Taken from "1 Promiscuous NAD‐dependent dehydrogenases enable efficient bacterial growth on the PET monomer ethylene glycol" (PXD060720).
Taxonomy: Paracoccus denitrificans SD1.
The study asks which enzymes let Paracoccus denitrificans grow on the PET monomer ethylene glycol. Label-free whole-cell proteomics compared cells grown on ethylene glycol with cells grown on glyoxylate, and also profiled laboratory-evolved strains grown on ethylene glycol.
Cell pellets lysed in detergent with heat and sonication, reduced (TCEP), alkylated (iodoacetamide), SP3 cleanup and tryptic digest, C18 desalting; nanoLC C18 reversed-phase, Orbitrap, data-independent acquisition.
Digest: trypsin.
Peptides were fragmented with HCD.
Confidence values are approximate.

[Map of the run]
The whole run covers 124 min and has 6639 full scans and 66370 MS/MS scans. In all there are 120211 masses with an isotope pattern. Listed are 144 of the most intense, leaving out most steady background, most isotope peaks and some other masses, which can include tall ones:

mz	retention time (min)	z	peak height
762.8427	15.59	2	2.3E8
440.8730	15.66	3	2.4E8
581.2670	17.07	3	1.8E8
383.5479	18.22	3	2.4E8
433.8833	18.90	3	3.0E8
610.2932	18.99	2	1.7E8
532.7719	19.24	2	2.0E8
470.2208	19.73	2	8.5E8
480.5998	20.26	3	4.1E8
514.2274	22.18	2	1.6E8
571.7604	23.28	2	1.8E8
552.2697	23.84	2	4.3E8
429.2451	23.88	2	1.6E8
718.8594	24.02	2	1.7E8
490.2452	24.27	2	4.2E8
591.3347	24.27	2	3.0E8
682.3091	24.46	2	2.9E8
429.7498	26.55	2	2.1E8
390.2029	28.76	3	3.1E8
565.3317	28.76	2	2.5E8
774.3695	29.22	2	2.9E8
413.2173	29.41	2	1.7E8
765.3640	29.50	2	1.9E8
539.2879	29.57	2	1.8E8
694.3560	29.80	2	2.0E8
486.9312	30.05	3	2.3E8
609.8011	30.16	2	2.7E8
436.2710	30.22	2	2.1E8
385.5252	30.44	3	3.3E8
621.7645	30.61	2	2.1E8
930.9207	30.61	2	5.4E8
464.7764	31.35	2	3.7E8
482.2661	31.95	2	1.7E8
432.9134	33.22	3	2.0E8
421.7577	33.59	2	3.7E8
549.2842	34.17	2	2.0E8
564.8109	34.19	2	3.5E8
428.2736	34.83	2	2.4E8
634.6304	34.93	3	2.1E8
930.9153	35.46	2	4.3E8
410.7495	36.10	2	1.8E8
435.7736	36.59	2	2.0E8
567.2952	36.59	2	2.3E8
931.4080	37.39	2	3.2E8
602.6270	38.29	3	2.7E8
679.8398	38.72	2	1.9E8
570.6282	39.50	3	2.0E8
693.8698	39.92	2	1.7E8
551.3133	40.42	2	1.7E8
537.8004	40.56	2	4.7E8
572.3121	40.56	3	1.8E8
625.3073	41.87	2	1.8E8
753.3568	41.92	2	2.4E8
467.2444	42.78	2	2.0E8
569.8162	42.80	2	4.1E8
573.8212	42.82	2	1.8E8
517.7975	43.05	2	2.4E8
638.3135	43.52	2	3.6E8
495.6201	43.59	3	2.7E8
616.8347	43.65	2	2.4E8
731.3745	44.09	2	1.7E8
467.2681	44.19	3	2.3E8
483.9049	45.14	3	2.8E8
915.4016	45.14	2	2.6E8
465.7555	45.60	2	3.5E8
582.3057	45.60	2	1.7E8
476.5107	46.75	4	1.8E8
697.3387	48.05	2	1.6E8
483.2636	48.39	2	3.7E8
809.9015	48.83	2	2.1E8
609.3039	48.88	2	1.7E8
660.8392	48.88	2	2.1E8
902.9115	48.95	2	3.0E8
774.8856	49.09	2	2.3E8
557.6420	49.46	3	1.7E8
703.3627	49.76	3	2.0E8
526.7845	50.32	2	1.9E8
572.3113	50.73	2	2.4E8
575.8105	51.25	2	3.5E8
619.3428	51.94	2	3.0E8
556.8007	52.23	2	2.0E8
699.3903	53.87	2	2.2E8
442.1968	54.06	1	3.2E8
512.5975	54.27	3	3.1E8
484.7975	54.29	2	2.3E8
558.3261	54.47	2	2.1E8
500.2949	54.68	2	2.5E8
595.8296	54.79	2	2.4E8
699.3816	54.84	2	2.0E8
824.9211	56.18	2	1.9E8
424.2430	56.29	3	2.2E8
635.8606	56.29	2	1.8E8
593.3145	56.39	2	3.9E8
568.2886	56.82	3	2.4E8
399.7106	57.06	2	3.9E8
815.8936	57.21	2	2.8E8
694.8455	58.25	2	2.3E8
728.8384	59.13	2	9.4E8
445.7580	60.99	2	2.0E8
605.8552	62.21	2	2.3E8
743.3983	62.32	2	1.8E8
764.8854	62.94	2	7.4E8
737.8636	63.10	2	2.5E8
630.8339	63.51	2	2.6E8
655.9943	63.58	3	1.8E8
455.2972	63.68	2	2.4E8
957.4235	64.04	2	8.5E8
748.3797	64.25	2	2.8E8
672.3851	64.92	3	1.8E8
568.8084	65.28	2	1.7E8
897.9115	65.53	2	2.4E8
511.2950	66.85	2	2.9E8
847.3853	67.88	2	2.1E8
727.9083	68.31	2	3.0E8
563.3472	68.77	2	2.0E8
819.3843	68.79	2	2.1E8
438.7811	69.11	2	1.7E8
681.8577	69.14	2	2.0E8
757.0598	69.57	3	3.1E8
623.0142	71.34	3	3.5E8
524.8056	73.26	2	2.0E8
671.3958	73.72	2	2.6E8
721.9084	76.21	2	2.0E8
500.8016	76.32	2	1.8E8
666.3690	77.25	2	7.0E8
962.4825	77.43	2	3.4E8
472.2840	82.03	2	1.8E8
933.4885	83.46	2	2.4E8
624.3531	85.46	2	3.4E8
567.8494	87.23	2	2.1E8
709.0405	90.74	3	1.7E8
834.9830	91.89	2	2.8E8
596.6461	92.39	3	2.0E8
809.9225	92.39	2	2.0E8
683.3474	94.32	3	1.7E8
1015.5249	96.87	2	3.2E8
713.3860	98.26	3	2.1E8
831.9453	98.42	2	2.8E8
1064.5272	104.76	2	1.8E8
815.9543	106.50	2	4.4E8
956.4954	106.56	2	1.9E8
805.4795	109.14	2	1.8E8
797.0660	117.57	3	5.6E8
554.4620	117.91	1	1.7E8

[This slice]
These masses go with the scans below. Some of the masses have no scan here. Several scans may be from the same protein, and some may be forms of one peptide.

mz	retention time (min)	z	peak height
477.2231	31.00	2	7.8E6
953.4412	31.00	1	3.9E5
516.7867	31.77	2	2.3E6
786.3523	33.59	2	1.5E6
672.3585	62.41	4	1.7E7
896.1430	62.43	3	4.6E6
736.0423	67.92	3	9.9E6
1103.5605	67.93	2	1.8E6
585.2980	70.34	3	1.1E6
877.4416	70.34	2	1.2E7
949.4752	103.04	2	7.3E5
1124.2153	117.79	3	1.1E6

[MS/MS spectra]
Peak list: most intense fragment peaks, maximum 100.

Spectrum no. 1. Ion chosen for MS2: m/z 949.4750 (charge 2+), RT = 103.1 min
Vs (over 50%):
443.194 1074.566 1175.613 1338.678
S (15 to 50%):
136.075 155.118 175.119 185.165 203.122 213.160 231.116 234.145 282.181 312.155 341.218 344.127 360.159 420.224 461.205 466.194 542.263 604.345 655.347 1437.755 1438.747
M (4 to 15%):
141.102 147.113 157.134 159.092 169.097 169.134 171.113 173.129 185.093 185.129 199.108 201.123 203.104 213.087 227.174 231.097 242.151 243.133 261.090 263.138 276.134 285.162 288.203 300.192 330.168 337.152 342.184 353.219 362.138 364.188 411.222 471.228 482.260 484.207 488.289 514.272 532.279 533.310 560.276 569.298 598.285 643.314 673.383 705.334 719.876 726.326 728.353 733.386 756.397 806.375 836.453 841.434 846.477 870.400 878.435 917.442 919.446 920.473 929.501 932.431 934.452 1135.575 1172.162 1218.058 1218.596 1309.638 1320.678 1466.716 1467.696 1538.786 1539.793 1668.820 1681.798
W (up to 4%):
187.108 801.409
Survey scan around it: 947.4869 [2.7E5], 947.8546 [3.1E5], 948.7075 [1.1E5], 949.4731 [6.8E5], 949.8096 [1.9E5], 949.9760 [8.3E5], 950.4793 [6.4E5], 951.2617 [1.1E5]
Marked peaks:
m/z 1074.566: y9
m/z 1338.678: y11
m/z 443.194: b4-H2O
m/z 1175.613: y10
m/z 203.122: a2
m/z 231.116: b2
m/z 461.205: b4
m/z 542.263: b5-H2O
m/z 136.075: imm(Y)
m/z 420.224: y3
m/z 604.345: y5
m/z 344.127: internal MET-H2O
m/z 360.159: b3
m/z 1438.747: y12 isotope
m/z 655.347: internal PMIEAL
m/z 234.145: y2
m/z 312.155: internal ETV-H2O
m/z 1437.755: y12
m/z 159.092: imm(W)
m/z 1539.793: y13 isotope
m/z 261.090: internal ME
m/z 733.386: y6
m/z 213.087: internal ET-H2O
m/z 532.279: a5
m/z 201.123: internal TV
m/z 231.097: internal ET
m/z 1538.786: y13
m/z 806.375: b7-H2O
m/z 362.138: internal MET
m/z 533.310: y4
m/z 560.276: b5
m/z 1320.678: y11-H2O
m/z 471.228: internal PMIE
m/z 147.113: y1
m/z 243.133: internal IE
m/z 173.129: internal TV-CO
m/z 203.104: internal ET-CO
m/z 330.168: internal ETV
m/z 364.188: internal TVY
m/z 705.334: b6-H2O
m/z 342.184: internal PMI
m/z 199.108: internal TP
m/z 157.134: internal AL-CO
m/z 846.477: y7
m/z 263.138: internal VY
m/z 171.113: internal TP-CO
m/z 185.129: internal AL
Proposed peptide: VMETVYTPMIEALWSK
How sure: 99%
Protein: Biosynthetic peptidoglycan transglycosylase (mtgA, A1B4D5)

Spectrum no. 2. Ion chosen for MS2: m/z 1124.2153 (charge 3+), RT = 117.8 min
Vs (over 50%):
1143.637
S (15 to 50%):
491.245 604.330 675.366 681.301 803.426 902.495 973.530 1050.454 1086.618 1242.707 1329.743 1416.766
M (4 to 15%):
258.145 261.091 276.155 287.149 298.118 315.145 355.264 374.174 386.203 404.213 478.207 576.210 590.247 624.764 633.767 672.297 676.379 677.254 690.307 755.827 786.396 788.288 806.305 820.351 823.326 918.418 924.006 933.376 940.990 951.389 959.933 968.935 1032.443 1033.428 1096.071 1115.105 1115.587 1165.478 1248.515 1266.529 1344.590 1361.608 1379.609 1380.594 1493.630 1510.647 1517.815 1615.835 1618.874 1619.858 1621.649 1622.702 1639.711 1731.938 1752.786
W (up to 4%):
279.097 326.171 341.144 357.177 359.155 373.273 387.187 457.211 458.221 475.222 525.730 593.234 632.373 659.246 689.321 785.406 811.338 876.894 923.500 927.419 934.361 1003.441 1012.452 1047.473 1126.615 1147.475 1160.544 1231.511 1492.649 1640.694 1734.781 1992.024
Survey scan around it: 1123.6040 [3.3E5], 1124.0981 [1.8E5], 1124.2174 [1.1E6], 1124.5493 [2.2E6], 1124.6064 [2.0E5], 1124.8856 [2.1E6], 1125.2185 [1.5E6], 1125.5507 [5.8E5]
Marked peaks:
m/z 1143.637: y11
m/z 491.245: y4
m/z 973.530: y9
m/z 902.495: y8
m/z 675.366: y6
m/z 803.426: y7
m/z 1242.707: y12
m/z 1416.766: y14
m/z 1329.743: y13
m/z 1086.618: y10
m/z 1050.454: b8
m/z 604.330: y5
m/z 1379.609: b11
m/z 261.091: internal ME
m/z 1618.874: y16
m/z 1517.815: y15
m/z 1033.428: b8-NH3
m/z 951.389: b7
m/z 1361.608: b11-H2O
m/z 1266.529: b10
m/z 677.254: b5-NH3
m/z 1248.515: b10-H2O
m/z 786.396: y7-NH3
m/z 823.326: b6
m/z 315.145: b2
m/z 287.149: a2
m/z 276.155: y2
m/z 478.207: b3
m/z 374.174: internal IME
m/z 1032.443: b8-H2O
m/z 1165.478: b9
m/z 1510.647: b12
m/z 404.213: y3
m/z 576.210: b4-NH3
m/z 933.376: b7-H2O
m/z 258.145: y2-H2O
m/z 386.203: y3-H2O
m/z 806.305: b6-NH3
m/z 1752.786: b14
m/z 298.118: b2-NH3
m/z 1493.630: b12-NH3
m/z 1731.938: y17
m/z 475.222: internal TIME
m/z 458.221: internal TEQV
m/z 341.144: internal TEQ-H2O
m/z 785.406: y7-H2O
m/z 934.361: b7-NH3
m/z 1992.024: y19
m/z 1492.649: b12-H2O
m/z 593.234: b4
m/z 359.155: internal TEQ
m/z 1734.781: b14-H2O
m/z 1147.475: b9-H2O
m/z 357.177: internal EQV
m/z 279.097: internal YD
m/z 387.187: y3-NH3
m/z 1126.615: y11-NH3
Proposed peptide: QWYDTEQVDTIMELTTSSVGLAVQALSQEK
How sure: 99%
Protein: Amino acid/amide ABC transporter substrate-binding protein, HAAT family (Pden_1717, A1B2S0)

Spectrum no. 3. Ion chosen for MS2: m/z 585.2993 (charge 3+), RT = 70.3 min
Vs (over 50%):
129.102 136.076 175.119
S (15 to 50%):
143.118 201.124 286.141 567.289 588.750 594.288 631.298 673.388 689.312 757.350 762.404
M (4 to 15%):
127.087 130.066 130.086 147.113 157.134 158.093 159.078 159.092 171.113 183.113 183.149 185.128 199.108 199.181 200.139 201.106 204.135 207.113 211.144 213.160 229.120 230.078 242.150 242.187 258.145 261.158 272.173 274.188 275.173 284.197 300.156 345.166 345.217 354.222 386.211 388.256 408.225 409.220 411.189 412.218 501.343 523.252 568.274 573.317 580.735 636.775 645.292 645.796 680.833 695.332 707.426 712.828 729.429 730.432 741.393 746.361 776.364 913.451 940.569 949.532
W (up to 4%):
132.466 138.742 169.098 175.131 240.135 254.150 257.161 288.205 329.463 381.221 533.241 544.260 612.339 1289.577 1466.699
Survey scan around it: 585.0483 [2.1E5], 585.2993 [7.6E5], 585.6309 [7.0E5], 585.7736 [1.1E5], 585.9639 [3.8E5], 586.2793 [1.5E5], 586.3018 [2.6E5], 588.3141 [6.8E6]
Marked peaks:
m/z 136.076: imm(Y)
m/z 129.102: y1-H2O
m/z 757.350: y7
m/z 594.288: y6
m/z 143.118: a2
m/z 408.225: y4
m/z 147.113: y1
m/z 523.252: y5
m/z 261.158: y3
m/z 284.197: b3
m/z 171.113: b2
m/z 913.451: y9
m/z 130.086: y1-NH3
m/z 204.135: y2
Proposed peptide: IGILNDQSGVYADFGGK
How sure: 99%
Protein: Amino acid/amide ABC transporter substrate-binding protein, HAAT family (Pden_1717, A1B2S0)

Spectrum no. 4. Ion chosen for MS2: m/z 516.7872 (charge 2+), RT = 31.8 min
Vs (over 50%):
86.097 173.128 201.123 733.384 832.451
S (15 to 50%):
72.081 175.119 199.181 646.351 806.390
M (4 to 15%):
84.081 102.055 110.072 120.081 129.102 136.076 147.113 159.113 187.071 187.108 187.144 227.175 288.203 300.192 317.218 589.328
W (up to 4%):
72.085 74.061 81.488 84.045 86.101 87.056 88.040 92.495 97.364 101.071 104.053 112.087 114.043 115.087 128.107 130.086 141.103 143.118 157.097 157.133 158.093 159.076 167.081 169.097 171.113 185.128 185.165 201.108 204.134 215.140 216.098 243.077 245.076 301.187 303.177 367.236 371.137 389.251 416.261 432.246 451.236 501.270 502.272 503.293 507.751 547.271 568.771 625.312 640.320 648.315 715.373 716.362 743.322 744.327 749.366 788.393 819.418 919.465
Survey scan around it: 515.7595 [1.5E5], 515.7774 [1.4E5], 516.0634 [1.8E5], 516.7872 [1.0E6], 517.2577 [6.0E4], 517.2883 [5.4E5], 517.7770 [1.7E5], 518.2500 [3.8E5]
Marked peaks:
m/z 173.128: a2
m/z 86.097: imm(L/I)
m/z 733.384: y7
m/z 201.123: b2
m/z 832.451: y8
m/z 72.081: imm(V)
m/z 646.351: y6
m/z 175.119: y1
m/z 187.108: internal VS
m/z 159.113: internal VS-CO
m/z 288.203: y2
m/z 300.192: b3
m/z 102.055: imm(E)
m/z 187.144: internal TI-CO
m/z 589.328: y5
m/z 215.140: internal TI
m/z 84.045: imm(E-H2O)
m/z 389.251: y3
m/z 158.093: y1-NH3
m/z 112.087: imm(R-NH3)
m/z 716.362: y7-NH3
m/z 715.373: y7-H2O
m/z 74.061: imm(T)
m/z 169.097: internal VS-H2O
m/z 501.270: y4-NH3
m/z 216.098: internal SGA
Proposed peptide: SIVSGAETIR
How sure: 99%
Protein: Biosynthetic peptidoglycan transglycosylase (mtgA, A1B4D5)

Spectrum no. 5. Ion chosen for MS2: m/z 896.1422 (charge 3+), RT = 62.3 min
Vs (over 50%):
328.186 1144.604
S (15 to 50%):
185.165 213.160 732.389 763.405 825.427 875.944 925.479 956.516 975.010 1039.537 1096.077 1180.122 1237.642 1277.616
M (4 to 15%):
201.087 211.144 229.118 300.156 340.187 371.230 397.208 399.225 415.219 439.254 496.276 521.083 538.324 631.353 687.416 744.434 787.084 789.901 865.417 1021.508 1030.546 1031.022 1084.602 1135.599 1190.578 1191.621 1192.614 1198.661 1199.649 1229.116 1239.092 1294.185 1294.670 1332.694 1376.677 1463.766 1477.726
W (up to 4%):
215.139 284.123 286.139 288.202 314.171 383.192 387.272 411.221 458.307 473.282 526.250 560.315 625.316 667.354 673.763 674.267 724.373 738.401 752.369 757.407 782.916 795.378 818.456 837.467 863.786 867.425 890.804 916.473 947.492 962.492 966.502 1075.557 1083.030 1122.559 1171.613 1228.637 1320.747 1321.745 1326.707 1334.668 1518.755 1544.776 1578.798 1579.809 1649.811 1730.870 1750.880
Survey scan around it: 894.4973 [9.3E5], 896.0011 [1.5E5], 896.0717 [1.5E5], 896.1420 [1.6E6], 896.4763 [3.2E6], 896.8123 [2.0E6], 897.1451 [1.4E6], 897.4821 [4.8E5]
Marked peaks:
m/z 1144.604: y21++
m/z 328.186: b3
m/z 1237.642: y23++
m/z 185.165: a2
m/z 956.516: y9
m/z 925.479: y17++
m/z 1039.537: y19++
m/z 213.160: b2
m/z 975.010: y18++
m/z 875.944: y16++
m/z 732.389: y13++
m/z 1180.122: y22++
m/z 825.427: y15++
m/z 1096.077: y20++
m/z 744.434: y7
m/z 399.225: b4
m/z 340.187: internal PIE
m/z 1135.599: y21-H2O++
m/z 496.276: b5
m/z 439.254: internal PIEV
m/z 1463.766: y13
m/z 397.208: internal LDAP
m/z 300.156: internal LDA
m/z 371.230: a4
m/z 787.084: y22+++
m/z 1198.661: y11
m/z 1031.022: y19-NH3++
m/z 631.353: y6
m/z 538.324: internal PIEVV
m/z 1229.116: y23-NH3++
m/z 211.144: internal PI
m/z 229.118: internal LD
m/z 789.901: y14++
m/z 1294.185: y24++
m/z 1084.602: y10
m/z 1750.880: y16
m/z 966.502: y18-NH3++
m/z 1326.707: y12
m/z 1579.809: y14 isotope
m/z 867.425: y16-NH3++
m/z 473.282: y4
m/z 560.315: y5
m/z 284.123: internal DAP
m/z 1171.613: y22-NH3++
m/z 837.467: b8
m/z 916.473: y17-H2O++
m/z 1578.798: y14
m/z 738.401: b7
m/z 411.221: internal APIE
m/z 1228.637: y23-H2O++
Proposed peptide: VLDAPIEVVTADHQNKPDIASNIAR
How sure: 99%
Protein: Amino acid/amide ABC transporter substrate-binding protein, HAAT family (Pden_1717, A1B2S0)

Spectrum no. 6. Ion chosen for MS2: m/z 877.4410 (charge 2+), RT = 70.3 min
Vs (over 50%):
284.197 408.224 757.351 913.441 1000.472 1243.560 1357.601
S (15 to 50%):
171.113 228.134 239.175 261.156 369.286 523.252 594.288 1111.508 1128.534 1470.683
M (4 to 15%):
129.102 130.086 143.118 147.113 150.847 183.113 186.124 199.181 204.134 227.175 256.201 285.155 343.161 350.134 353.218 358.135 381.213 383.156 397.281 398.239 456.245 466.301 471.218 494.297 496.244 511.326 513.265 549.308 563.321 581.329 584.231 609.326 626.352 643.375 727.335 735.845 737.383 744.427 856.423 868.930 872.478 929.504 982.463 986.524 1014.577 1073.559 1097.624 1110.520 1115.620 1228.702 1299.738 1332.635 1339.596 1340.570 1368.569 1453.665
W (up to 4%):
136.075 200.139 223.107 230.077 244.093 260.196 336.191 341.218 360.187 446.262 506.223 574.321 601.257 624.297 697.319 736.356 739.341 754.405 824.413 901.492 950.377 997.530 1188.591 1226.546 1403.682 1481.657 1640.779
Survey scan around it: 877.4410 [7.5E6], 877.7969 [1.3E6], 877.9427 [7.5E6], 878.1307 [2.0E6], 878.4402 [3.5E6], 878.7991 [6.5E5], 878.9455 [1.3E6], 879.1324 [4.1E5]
The same neutral mass as scan 3, in a different charge state and at about the same time. Shared peaks include scan 3's y1, y2, y3, y4, y5, y6, y7 and y9.
Marked peaks:
m/z 284.197: b3
m/z 1000.472: y10
m/z 1357.601: y13
m/z 757.351: y7
m/z 408.224: y4
m/z 913.441: y9
m/z 1243.560: y12
m/z 594.288: y6
m/z 523.252: y5
m/z 261.156: y3
m/z 1128.534: y11
m/z 1111.508: y11-NH3
m/z 1470.683: y14
m/z 171.113: b2
m/z 369.286: a4
m/z 228.134: internal LN
m/z 609.326: b6-NH3
m/z 494.297: b5-NH3
m/z 204.134: y2
m/z 343.161: internal LND
m/z 398.239: internal GILN
m/z 626.352: b6
m/z 1340.570: y13-NH3
m/z 856.423: y8
m/z 199.181: internal IL-CO
m/z 129.102: y1-H2O
m/z 397.281: b4
m/z 143.118: a2
m/z 147.113: y1
m/z 1110.520: y11-H2O
m/z 256.201: a3
m/z 227.175: internal IL
m/z 358.135: internal NDQ
m/z 735.845: y14++
m/z 1453.665: y14-NH3
m/z 868.930: prec-NH3++
m/z 471.218: internal LNDQ
m/z 511.326: b5
m/z 982.463: y10-H2O
m/z 130.086: y1-NH3
m/z 737.383: b7-NH3
m/z 727.335: y14-NH3++
m/z 1339.596: y13-H2O
m/z 456.245: internal ILND
m/z 186.124: y2-H2O
m/z 350.134: internal YAD
m/z 739.341: y7-H2O
m/z 754.405: b7
m/z 136.075: imm(Y)
m/z 506.223: y5-NH3
m/z 341.218: internal ILN
m/z 1640.779: y16
m/z 824.413: b8-NH3
m/z 244.093: internal DQ
m/z 200.139: internal LN-CO
m/z 997.530: b10
m/z 230.077: internal ND
Proposed peptide: IGILNDQSGVYADFGGK
How sure: 99%
Protein: Amino acid/amide ABC transporter substrate-binding protein, HAAT family (Pden_1717, A1B2S0)

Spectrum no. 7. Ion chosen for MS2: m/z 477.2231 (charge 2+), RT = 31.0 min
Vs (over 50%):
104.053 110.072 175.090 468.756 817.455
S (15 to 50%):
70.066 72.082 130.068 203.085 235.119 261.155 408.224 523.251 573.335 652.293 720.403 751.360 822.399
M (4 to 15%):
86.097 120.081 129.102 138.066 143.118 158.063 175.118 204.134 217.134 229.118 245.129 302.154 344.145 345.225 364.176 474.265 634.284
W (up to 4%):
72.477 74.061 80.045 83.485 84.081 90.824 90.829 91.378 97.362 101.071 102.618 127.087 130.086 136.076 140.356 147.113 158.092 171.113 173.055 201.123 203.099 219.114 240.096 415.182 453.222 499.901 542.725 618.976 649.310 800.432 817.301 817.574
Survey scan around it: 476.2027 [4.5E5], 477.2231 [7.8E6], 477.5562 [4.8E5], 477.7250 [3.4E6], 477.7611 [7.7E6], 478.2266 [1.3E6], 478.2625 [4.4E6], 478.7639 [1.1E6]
Marked peaks:
m/z 104.053: imm(M)
m/z 175.090: a2
m/z 203.085: b2
m/z 751.360: y7
m/z 822.399: y8
m/z 408.224: y4
m/z 652.293: y6
m/z 72.082: imm(V)
m/z 261.155: y3
m/z 523.251: y5
m/z 120.081: imm(F)
m/z 634.284: y6-H2O
m/z 143.118: internal AV-CO
m/z 204.134: y2
m/z 129.102: y1-H2O
m/z 302.154: b3
m/z 229.118: internal VE
m/z 344.145: internal VED
m/z 147.113: y1
m/z 84.081: imm(K-NH3)
m/z 415.182: internal AVED
m/z 201.123: internal VE-CO
m/z 130.086: y1-NH3
m/z 171.113: internal AV
Proposed peptide: MAVEDFGGK
How sure: 99%
Protein: Amino acid/amide ABC transporter substrate-binding protein, HAAT family (Pden_1717, A1B2S0)
Another precursor seems to contribute: HPFVEGLR/2 at m/z 477.76, with y1 175.118, b2 235.119, y3 345.225, y4 474.265, y5 573.335, y6 720.403, y7 817.455

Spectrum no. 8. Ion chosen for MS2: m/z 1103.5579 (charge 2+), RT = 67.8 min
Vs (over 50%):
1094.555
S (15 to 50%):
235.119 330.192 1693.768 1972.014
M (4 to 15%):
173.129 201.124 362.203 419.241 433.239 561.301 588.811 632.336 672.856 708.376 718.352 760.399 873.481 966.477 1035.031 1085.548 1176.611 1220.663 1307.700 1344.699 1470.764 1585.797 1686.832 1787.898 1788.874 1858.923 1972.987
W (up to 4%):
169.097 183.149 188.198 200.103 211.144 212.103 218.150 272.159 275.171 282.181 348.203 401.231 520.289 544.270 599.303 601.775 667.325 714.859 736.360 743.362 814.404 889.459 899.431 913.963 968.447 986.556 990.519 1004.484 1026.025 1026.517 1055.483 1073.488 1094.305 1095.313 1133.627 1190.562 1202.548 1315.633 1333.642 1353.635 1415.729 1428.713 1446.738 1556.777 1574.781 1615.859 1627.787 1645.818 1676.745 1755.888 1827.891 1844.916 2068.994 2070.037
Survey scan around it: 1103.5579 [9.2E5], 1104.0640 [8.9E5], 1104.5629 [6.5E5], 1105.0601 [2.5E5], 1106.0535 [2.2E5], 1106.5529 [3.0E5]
Marked peaks:
m/z 1094.555: prec-H2O++
m/z 235.119: b2
m/z 330.192: b3-H2O
m/z 1972.014: y19
m/z 632.336: y7
m/z 1858.923: y18
m/z 1035.031: y20++
m/z 1470.764: y14
m/z 362.203: y4
m/z 873.481: y9
m/z 760.399: y8
m/z 1307.700: y13
m/z 1686.832: y16
m/z 433.239: y5
m/z 1787.898: y17
m/z 201.124: y2-NH3
m/z 718.352: b7-H2O
m/z 1220.663: y12
m/z 419.241: b4
m/z 966.477: b18++
m/z 561.301: y6
m/z 1585.797: y15
m/z 1446.738: b13
m/z 1202.548: b11-H2O
m/z 211.144: internal PL
m/z 348.203: b3
m/z 1574.781: b14
m/z 1645.818: b15
m/z 282.181: internal PLA
m/z 1556.777: b14-H2O
m/z 986.556: y10
m/z 1133.627: y11
m/z 183.149: internal PL-CO
m/z 1428.713: b13-H2O
m/z 1333.642: b12
m/z 275.171: y3
m/z 667.325: b12++
m/z 599.303: internal PLATTD
m/z 1315.633: b12-H2O
m/z 714.859: b13-H2O++
m/z 736.360: b7
m/z 743.362: y8-NH3
m/z 1026.517: y20-NH3++
m/z 1055.483: b10-H2O
m/z 601.775: b11-H2O++
m/z 544.270: y6-NH3
m/z 1627.787: b15-H2O
m/z 814.404: b15-H2O++
m/z 1026.025: y20-H2O++
m/z 913.963: b17-H2O++
m/z 899.431: b8
m/z 1755.888: b16-H2O
m/z 401.231: b4-H2O
m/z 200.103: internal QA
m/z 1844.916: b17
m/z 1827.891: b17-NH3
m/z 968.447: b9-H2O
m/z 218.150: y2
m/z 520.289: b5
m/z 1073.488: b10
Proposed peptide: HPLATTDYSSFLLQAQASGAK
How sure: 99%
Protein: Amino acid/amide ABC transporter substrate-binding protein, HAAT family (Pden_1717, A1B2S0)

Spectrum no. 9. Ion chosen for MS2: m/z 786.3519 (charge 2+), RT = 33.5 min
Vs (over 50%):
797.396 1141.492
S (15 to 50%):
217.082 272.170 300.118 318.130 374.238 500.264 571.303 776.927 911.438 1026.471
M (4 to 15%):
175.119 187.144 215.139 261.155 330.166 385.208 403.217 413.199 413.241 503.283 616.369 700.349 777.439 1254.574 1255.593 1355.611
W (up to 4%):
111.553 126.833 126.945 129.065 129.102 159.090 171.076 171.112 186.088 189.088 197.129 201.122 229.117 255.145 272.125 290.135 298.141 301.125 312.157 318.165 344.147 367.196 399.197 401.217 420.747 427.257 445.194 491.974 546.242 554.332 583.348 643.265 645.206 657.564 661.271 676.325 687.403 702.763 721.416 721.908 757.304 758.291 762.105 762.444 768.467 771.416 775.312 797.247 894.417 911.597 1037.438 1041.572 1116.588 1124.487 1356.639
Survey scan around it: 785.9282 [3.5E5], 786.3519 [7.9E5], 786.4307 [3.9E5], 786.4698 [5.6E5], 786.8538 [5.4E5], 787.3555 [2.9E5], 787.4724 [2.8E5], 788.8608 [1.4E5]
Marked peaks:
m/z 797.396: y7
m/z 1141.492: y10
m/z 500.264: y4
m/z 318.130: b3
m/z 911.438: y8
m/z 217.082: b2
m/z 571.303: y5
m/z 300.118: b3-H2O
m/z 1026.471: y9
m/z 272.170: y2
m/z 1254.574: y11
m/z 187.144: internal TI-CO
m/z 175.119: y1
m/z 413.199: b4-H2O
m/z 403.217: y3
m/z 700.349: y6
m/z 1355.611: y12
m/z 215.139: internal TI
m/z 330.166: internal DTI
m/z 189.088: a2
m/z 894.417: y8-NH3
m/z 445.194: internal DTID
m/z 758.291: b7-NH3
m/z 546.242: b5
m/z 255.145: y2-NH3
m/z 643.265: b6-H2O
m/z 290.135: a3
m/z 298.141: internal PEA
m/z 661.271: b6
m/z 775.312: b7
m/z 312.157: internal DTI-H2O
m/z 757.304: b7-H2O
m/z 201.122: internal ID-CO
m/z 399.197: y7++
m/z 197.129: internal TI-H2O
m/z 344.147: internal IDD
m/z 229.117: internal ID
Proposed peptide: TDTIDDNPEAPMPR
How sure: 99%
Protein: Biosynthetic peptidoglycan transglycosylase (mtgA, A1B4D5)

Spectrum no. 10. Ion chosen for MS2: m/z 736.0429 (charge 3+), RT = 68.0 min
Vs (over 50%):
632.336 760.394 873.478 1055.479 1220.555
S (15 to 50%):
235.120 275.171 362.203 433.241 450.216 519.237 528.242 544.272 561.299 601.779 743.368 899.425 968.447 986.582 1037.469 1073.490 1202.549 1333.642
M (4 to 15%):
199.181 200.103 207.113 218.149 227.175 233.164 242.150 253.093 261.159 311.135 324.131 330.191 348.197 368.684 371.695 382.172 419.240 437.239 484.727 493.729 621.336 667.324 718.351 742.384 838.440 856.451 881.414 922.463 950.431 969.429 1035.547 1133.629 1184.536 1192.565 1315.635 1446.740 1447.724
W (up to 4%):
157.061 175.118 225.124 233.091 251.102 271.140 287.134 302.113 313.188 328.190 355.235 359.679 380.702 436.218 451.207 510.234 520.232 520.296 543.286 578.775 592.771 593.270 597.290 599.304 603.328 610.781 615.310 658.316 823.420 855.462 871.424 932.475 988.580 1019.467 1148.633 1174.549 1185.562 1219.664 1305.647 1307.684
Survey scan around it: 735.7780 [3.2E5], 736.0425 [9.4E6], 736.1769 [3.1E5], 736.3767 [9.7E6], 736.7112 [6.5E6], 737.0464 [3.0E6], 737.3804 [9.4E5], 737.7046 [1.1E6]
Same neutral mass as scan 8, at another charge and at about the same time. Recurring here: that scan's y4, y5, y6, y7, y8, y9, y11 and y13.
Marked peaks:
m/z 873.478: y9
m/z 632.336: y7
m/z 760.394: y8
m/z 1055.479: b10-H2O
m/z 1220.555: b11
m/z 743.368: y8-NH3
m/z 1073.490: b10
m/z 433.241: y5
m/z 561.299: y6
m/z 362.203: y4
m/z 1333.642: b12
m/z 1202.549: b11-H2O
m/z 601.779: b11-H2O++
m/z 275.171: y3
m/z 899.425: b8
m/z 528.242: b10-H2O++
m/z 968.447: b9-H2O
m/z 450.216: b8++
m/z 235.120: b2
m/z 544.272: y6-NH3
m/z 484.727: b9-H2O++
m/z 242.150: internal LQ
m/z 718.351: b7-H2O
m/z 371.695: y8-H2O++
m/z 742.384: y8-H2O
m/z 1133.629: y11
m/z 199.181: internal LL-CO
m/z 1192.565: a11
m/z 261.159: internal FL
m/z 200.103: internal QA
m/z 330.191: b3-H2O
m/z 1315.635: b12-H2O
m/z 218.149: y2
m/z 493.729: b9++
m/z 881.414: b8-H2O
m/z 227.175: internal LL
m/z 233.164: internal FL-CO
m/z 856.451: y9-NH3
m/z 621.336: b6
m/z 667.324: b12++
m/z 368.684: b7++
m/z 437.239: y9++
m/z 419.240: b4
m/z 543.286: y6-H2O
m/z 1307.684: y13
m/z 599.304: internal PLATTD
m/z 610.781: b11++
m/z 615.310: y7-NH3
m/z 603.328: b6-H2O
m/z 380.702: y8++
m/z 355.235: internal LLQ
m/z 313.188: internal LQA
m/z 287.134: internal QAS
m/z 1305.647: a12
m/z 271.140: internal AQA
m/z 233.091: internal YS-H2O
m/z 855.462: y9-H2O
m/z 251.102: internal YS
m/z 823.420: b15++
m/z 658.316: b12-H2O++
m/z 359.679: b7-H2O++
Proposed peptide: HPLATTDYSSFLLQAQASGAK
How sure: 99%
Protein: Amino acid/amide ABC transporter substrate-binding protein, HAAT family (Pden_1717, A1B2S0)

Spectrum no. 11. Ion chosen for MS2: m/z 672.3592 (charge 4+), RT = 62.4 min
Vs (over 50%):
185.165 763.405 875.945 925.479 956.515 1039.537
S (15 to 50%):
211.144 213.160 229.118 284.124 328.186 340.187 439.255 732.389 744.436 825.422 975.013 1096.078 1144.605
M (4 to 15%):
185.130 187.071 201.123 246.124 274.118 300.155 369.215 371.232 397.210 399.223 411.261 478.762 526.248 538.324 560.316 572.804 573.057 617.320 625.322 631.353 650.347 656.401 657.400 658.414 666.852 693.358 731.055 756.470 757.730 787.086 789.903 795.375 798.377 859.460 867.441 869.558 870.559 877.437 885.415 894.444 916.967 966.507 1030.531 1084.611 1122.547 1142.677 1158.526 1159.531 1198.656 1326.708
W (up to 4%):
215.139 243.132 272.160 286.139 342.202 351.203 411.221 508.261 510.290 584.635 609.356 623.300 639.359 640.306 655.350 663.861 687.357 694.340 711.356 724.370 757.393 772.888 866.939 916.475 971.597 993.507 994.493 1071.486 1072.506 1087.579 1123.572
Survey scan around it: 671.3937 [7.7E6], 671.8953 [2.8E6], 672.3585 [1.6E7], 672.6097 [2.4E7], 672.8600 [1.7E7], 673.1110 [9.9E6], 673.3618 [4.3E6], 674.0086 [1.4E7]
The same neutral mass as scan 5, in a different charge state and at about the same time. Shared peaks include scan 5's y15++, y16++, y17++, y18++, y19++, y20++, y21++ and y22+++.
Marked peaks:
m/z 185.165: a2
m/z 763.405: y21+++
m/z 1039.537: y19++
m/z 875.945: y16++
m/z 925.479: y17++
m/z 956.515: y9
m/z 975.013: y18++
m/z 328.186: b3
m/z 340.187: internal PIE
m/z 213.160: b2
m/z 732.389: y13++
m/z 825.422: y15++
m/z 211.144: internal PI
m/z 1096.078: y20++
m/z 439.255: internal PIEV
m/z 744.436: y7
m/z 284.124: internal DAP
m/z 1144.605: y21++
m/z 229.118: internal LD
m/z 1030.531: y19-H2O++
m/z 631.353: y6
m/z 789.903: y14++
m/z 787.086: y22+++
m/z 1198.656: y11
m/z 201.123: internal VT
m/z 538.324: internal PIEVV
m/z 916.967: y17-NH3++
m/z 693.358: y19+++
m/z 397.210: internal LDAP
m/z 560.316: y5
m/z 1084.611: y10
m/z 399.223: b4
m/z 731.055: y20+++
m/z 300.155: internal LDA
m/z 185.130: internal IA
m/z 478.762: y9++
m/z 650.347: y18+++
m/z 1326.708: y12
m/z 966.507: y18-NH3++
m/z 617.320: y17+++
m/z 859.460: y8
m/z 187.071: internal DA
m/z 371.232: a4
m/z 243.132: internal IE
m/z 411.221: internal APIE
m/z 655.350: y12-NH3++
m/z 508.261: internal HQNK
m/z 663.861: y12++
m/z 272.160: internal VTA
m/z 866.939: y16-H2O++
m/z 916.475: y17-H2O++
m/z 215.139: internal IE-CO
m/z 609.356: b6
m/z 342.202: internal IEV
Proposed peptide: VLDAPIEVVTADHQNKPDIASNIAR
How sure: 99%
Protein: Amino acid/amide ABC transporter substrate-binding protein, HAAT family (Pden_1717, A1B2S0)

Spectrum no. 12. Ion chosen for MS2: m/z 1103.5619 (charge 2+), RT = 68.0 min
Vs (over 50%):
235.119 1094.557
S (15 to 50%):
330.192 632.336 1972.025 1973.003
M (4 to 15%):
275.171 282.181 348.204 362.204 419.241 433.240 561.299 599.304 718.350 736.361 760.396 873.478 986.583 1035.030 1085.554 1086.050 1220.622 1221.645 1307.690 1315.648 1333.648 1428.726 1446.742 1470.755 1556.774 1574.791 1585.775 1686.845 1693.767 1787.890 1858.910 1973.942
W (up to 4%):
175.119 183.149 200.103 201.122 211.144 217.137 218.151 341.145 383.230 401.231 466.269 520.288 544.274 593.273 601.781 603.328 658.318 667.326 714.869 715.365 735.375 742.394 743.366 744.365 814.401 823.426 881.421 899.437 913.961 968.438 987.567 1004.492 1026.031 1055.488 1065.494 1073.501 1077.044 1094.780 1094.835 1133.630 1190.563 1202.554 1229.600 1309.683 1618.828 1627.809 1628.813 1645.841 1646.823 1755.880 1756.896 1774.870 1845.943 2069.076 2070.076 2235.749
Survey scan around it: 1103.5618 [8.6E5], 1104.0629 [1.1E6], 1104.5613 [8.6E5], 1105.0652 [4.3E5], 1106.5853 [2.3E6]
Same neutral mass as scan 10, in a different charge state and at about the same time. The peaks in common include that scan's y4, y5, y6, y7, y8, y9, y11 and y13.
Marked peaks:
m/z 1094.557: prec-H2O++
m/z 235.119: b2
m/z 330.192: b3-H2O
m/z 1972.025: y19
m/z 632.336: y7
m/z 433.240: y5
m/z 760.396: y8
m/z 1858.910: y18
m/z 362.204: y4
m/z 1307.690: y13
m/z 1035.030: y20++
m/z 1470.755: y14
m/z 873.478: y9
m/z 561.299: y6
m/z 1787.890: y17
m/z 718.350: b7-H2O
m/z 419.241: b4
m/z 1333.648: b12
m/z 1446.742: b13
m/z 1686.845: y16
m/z 275.171: y3
m/z 736.361: b7
m/z 348.204: b3
m/z 1428.726: b13-H2O
m/z 1585.775: y15
m/z 1574.791: b14
m/z 1315.648: b12-H2O
m/z 282.181: internal PLA
m/z 1556.774: b14-H2O
m/z 599.304: internal PLATTD
m/z 1645.841: b15
m/z 183.149: internal PL-CO
m/z 1133.630: y11
m/z 211.144: internal PL
m/z 899.437: b8
m/z 1202.554: b11-H2O
m/z 544.274: y6-NH3
m/z 667.326: b12++
m/z 601.781: b11-H2O++
m/z 1628.813: b15-NH3
m/z 968.438: b9-H2O
m/z 1627.809: b15-H2O
m/z 1055.488: b10-H2O
m/z 401.231: b4-H2O
m/z 383.230: internal PLAT
m/z 1756.896: b16-H2O isotope
m/z 658.318: b12-H2O++
m/z 218.151: y2
m/z 603.328: b6-H2O
m/z 520.288: b5
m/z 2069.076: y20
m/z 1026.031: y20-H2O++
m/z 200.103: internal QA
m/z 1073.501: b10
m/z 823.426: b15++
m/z 881.421: b8-H2O
m/z 913.961: b17-H2O++
m/z 742.394: y8-H2O
m/z 714.869: b13-H2O++
m/z 743.366: y8-NH3
m/z 814.401: b15-H2O++
m/z 1755.880: b16-H2O
m/z 201.122: y2-NH3
Proposed peptide: HPLATTDYSSFLLQAQASGAK
How sure: 99%
Protein: Amino acid/amide ABC transporter substrate-binding protein, HAAT family (Pden_1717, A1B2S0)

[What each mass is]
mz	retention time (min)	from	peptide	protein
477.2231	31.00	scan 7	MAVEDFGGK	Amino acid/amide ABC transporter substrate-binding protein, HAAT family (A1B2S0)
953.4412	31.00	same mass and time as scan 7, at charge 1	MAVEDFGGK	Amino acid/amide ABC transporter substrate-binding protein, HAAT family (A1B2S0)
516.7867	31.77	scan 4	SIVSGAETIR	mtgA
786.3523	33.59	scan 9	TDTIDDNPEAPMPR	mtgA
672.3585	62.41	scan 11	VLDAPIEVVTADHQNKPDIASNIAR	Amino acid/amide ABC transporter substrate-binding protein, HAAT family (A1B2S0)
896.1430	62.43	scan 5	VLDAPIEVVTADHQNKPDIASNIAR	Amino acid/amide ABC transporter substrate-binding protein, HAAT family (A1B2S0)
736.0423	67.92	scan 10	HPLATTDYSSFLLQAQASGAK	Amino acid/amide ABC transporter substrate-binding protein, HAAT family (A1B2S0)
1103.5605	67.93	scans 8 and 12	HPLATTDYSSFLLQAQASGAK	Amino acid/amide ABC transporter substrate-binding protein, HAAT family (A1B2S0)
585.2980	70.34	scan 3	IGILNDQSGVYADFGGK	Amino acid/amide ABC transporter substrate-binding protein, HAAT family (A1B2S0)
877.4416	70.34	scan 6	IGILNDQSGVYADFGGK	Amino acid/amide ABC transporter substrate-binding protein, HAAT family (A1B2S0)
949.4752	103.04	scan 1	VMETVYTPMIEALWSK	mtgA
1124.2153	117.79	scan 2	QWYDTEQVDTIMELTTSSVGLAVQALSQEK	Amino acid/amide ABC transporter substrate-binding protein, HAAT family (A1B2S0)

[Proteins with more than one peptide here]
- Scans 1, 4 and 9: 3 peptides of Biosynthetic peptidoglycan transglycosylase (mtgA, A1B4D5). These scans cover residues 5-18, 152-167 and 231-240 of its 252 residues.
- Scans 2, 3, 5, 6, 7, 8, 10, 11 and 12: 5 peptides of Amino acid/amide ABC transporter substrate-binding protein, HAAT family (Pden_1717, A1B2S0). These scans cover residues 29-45, 53-116 and 199-219 of its 399 residues.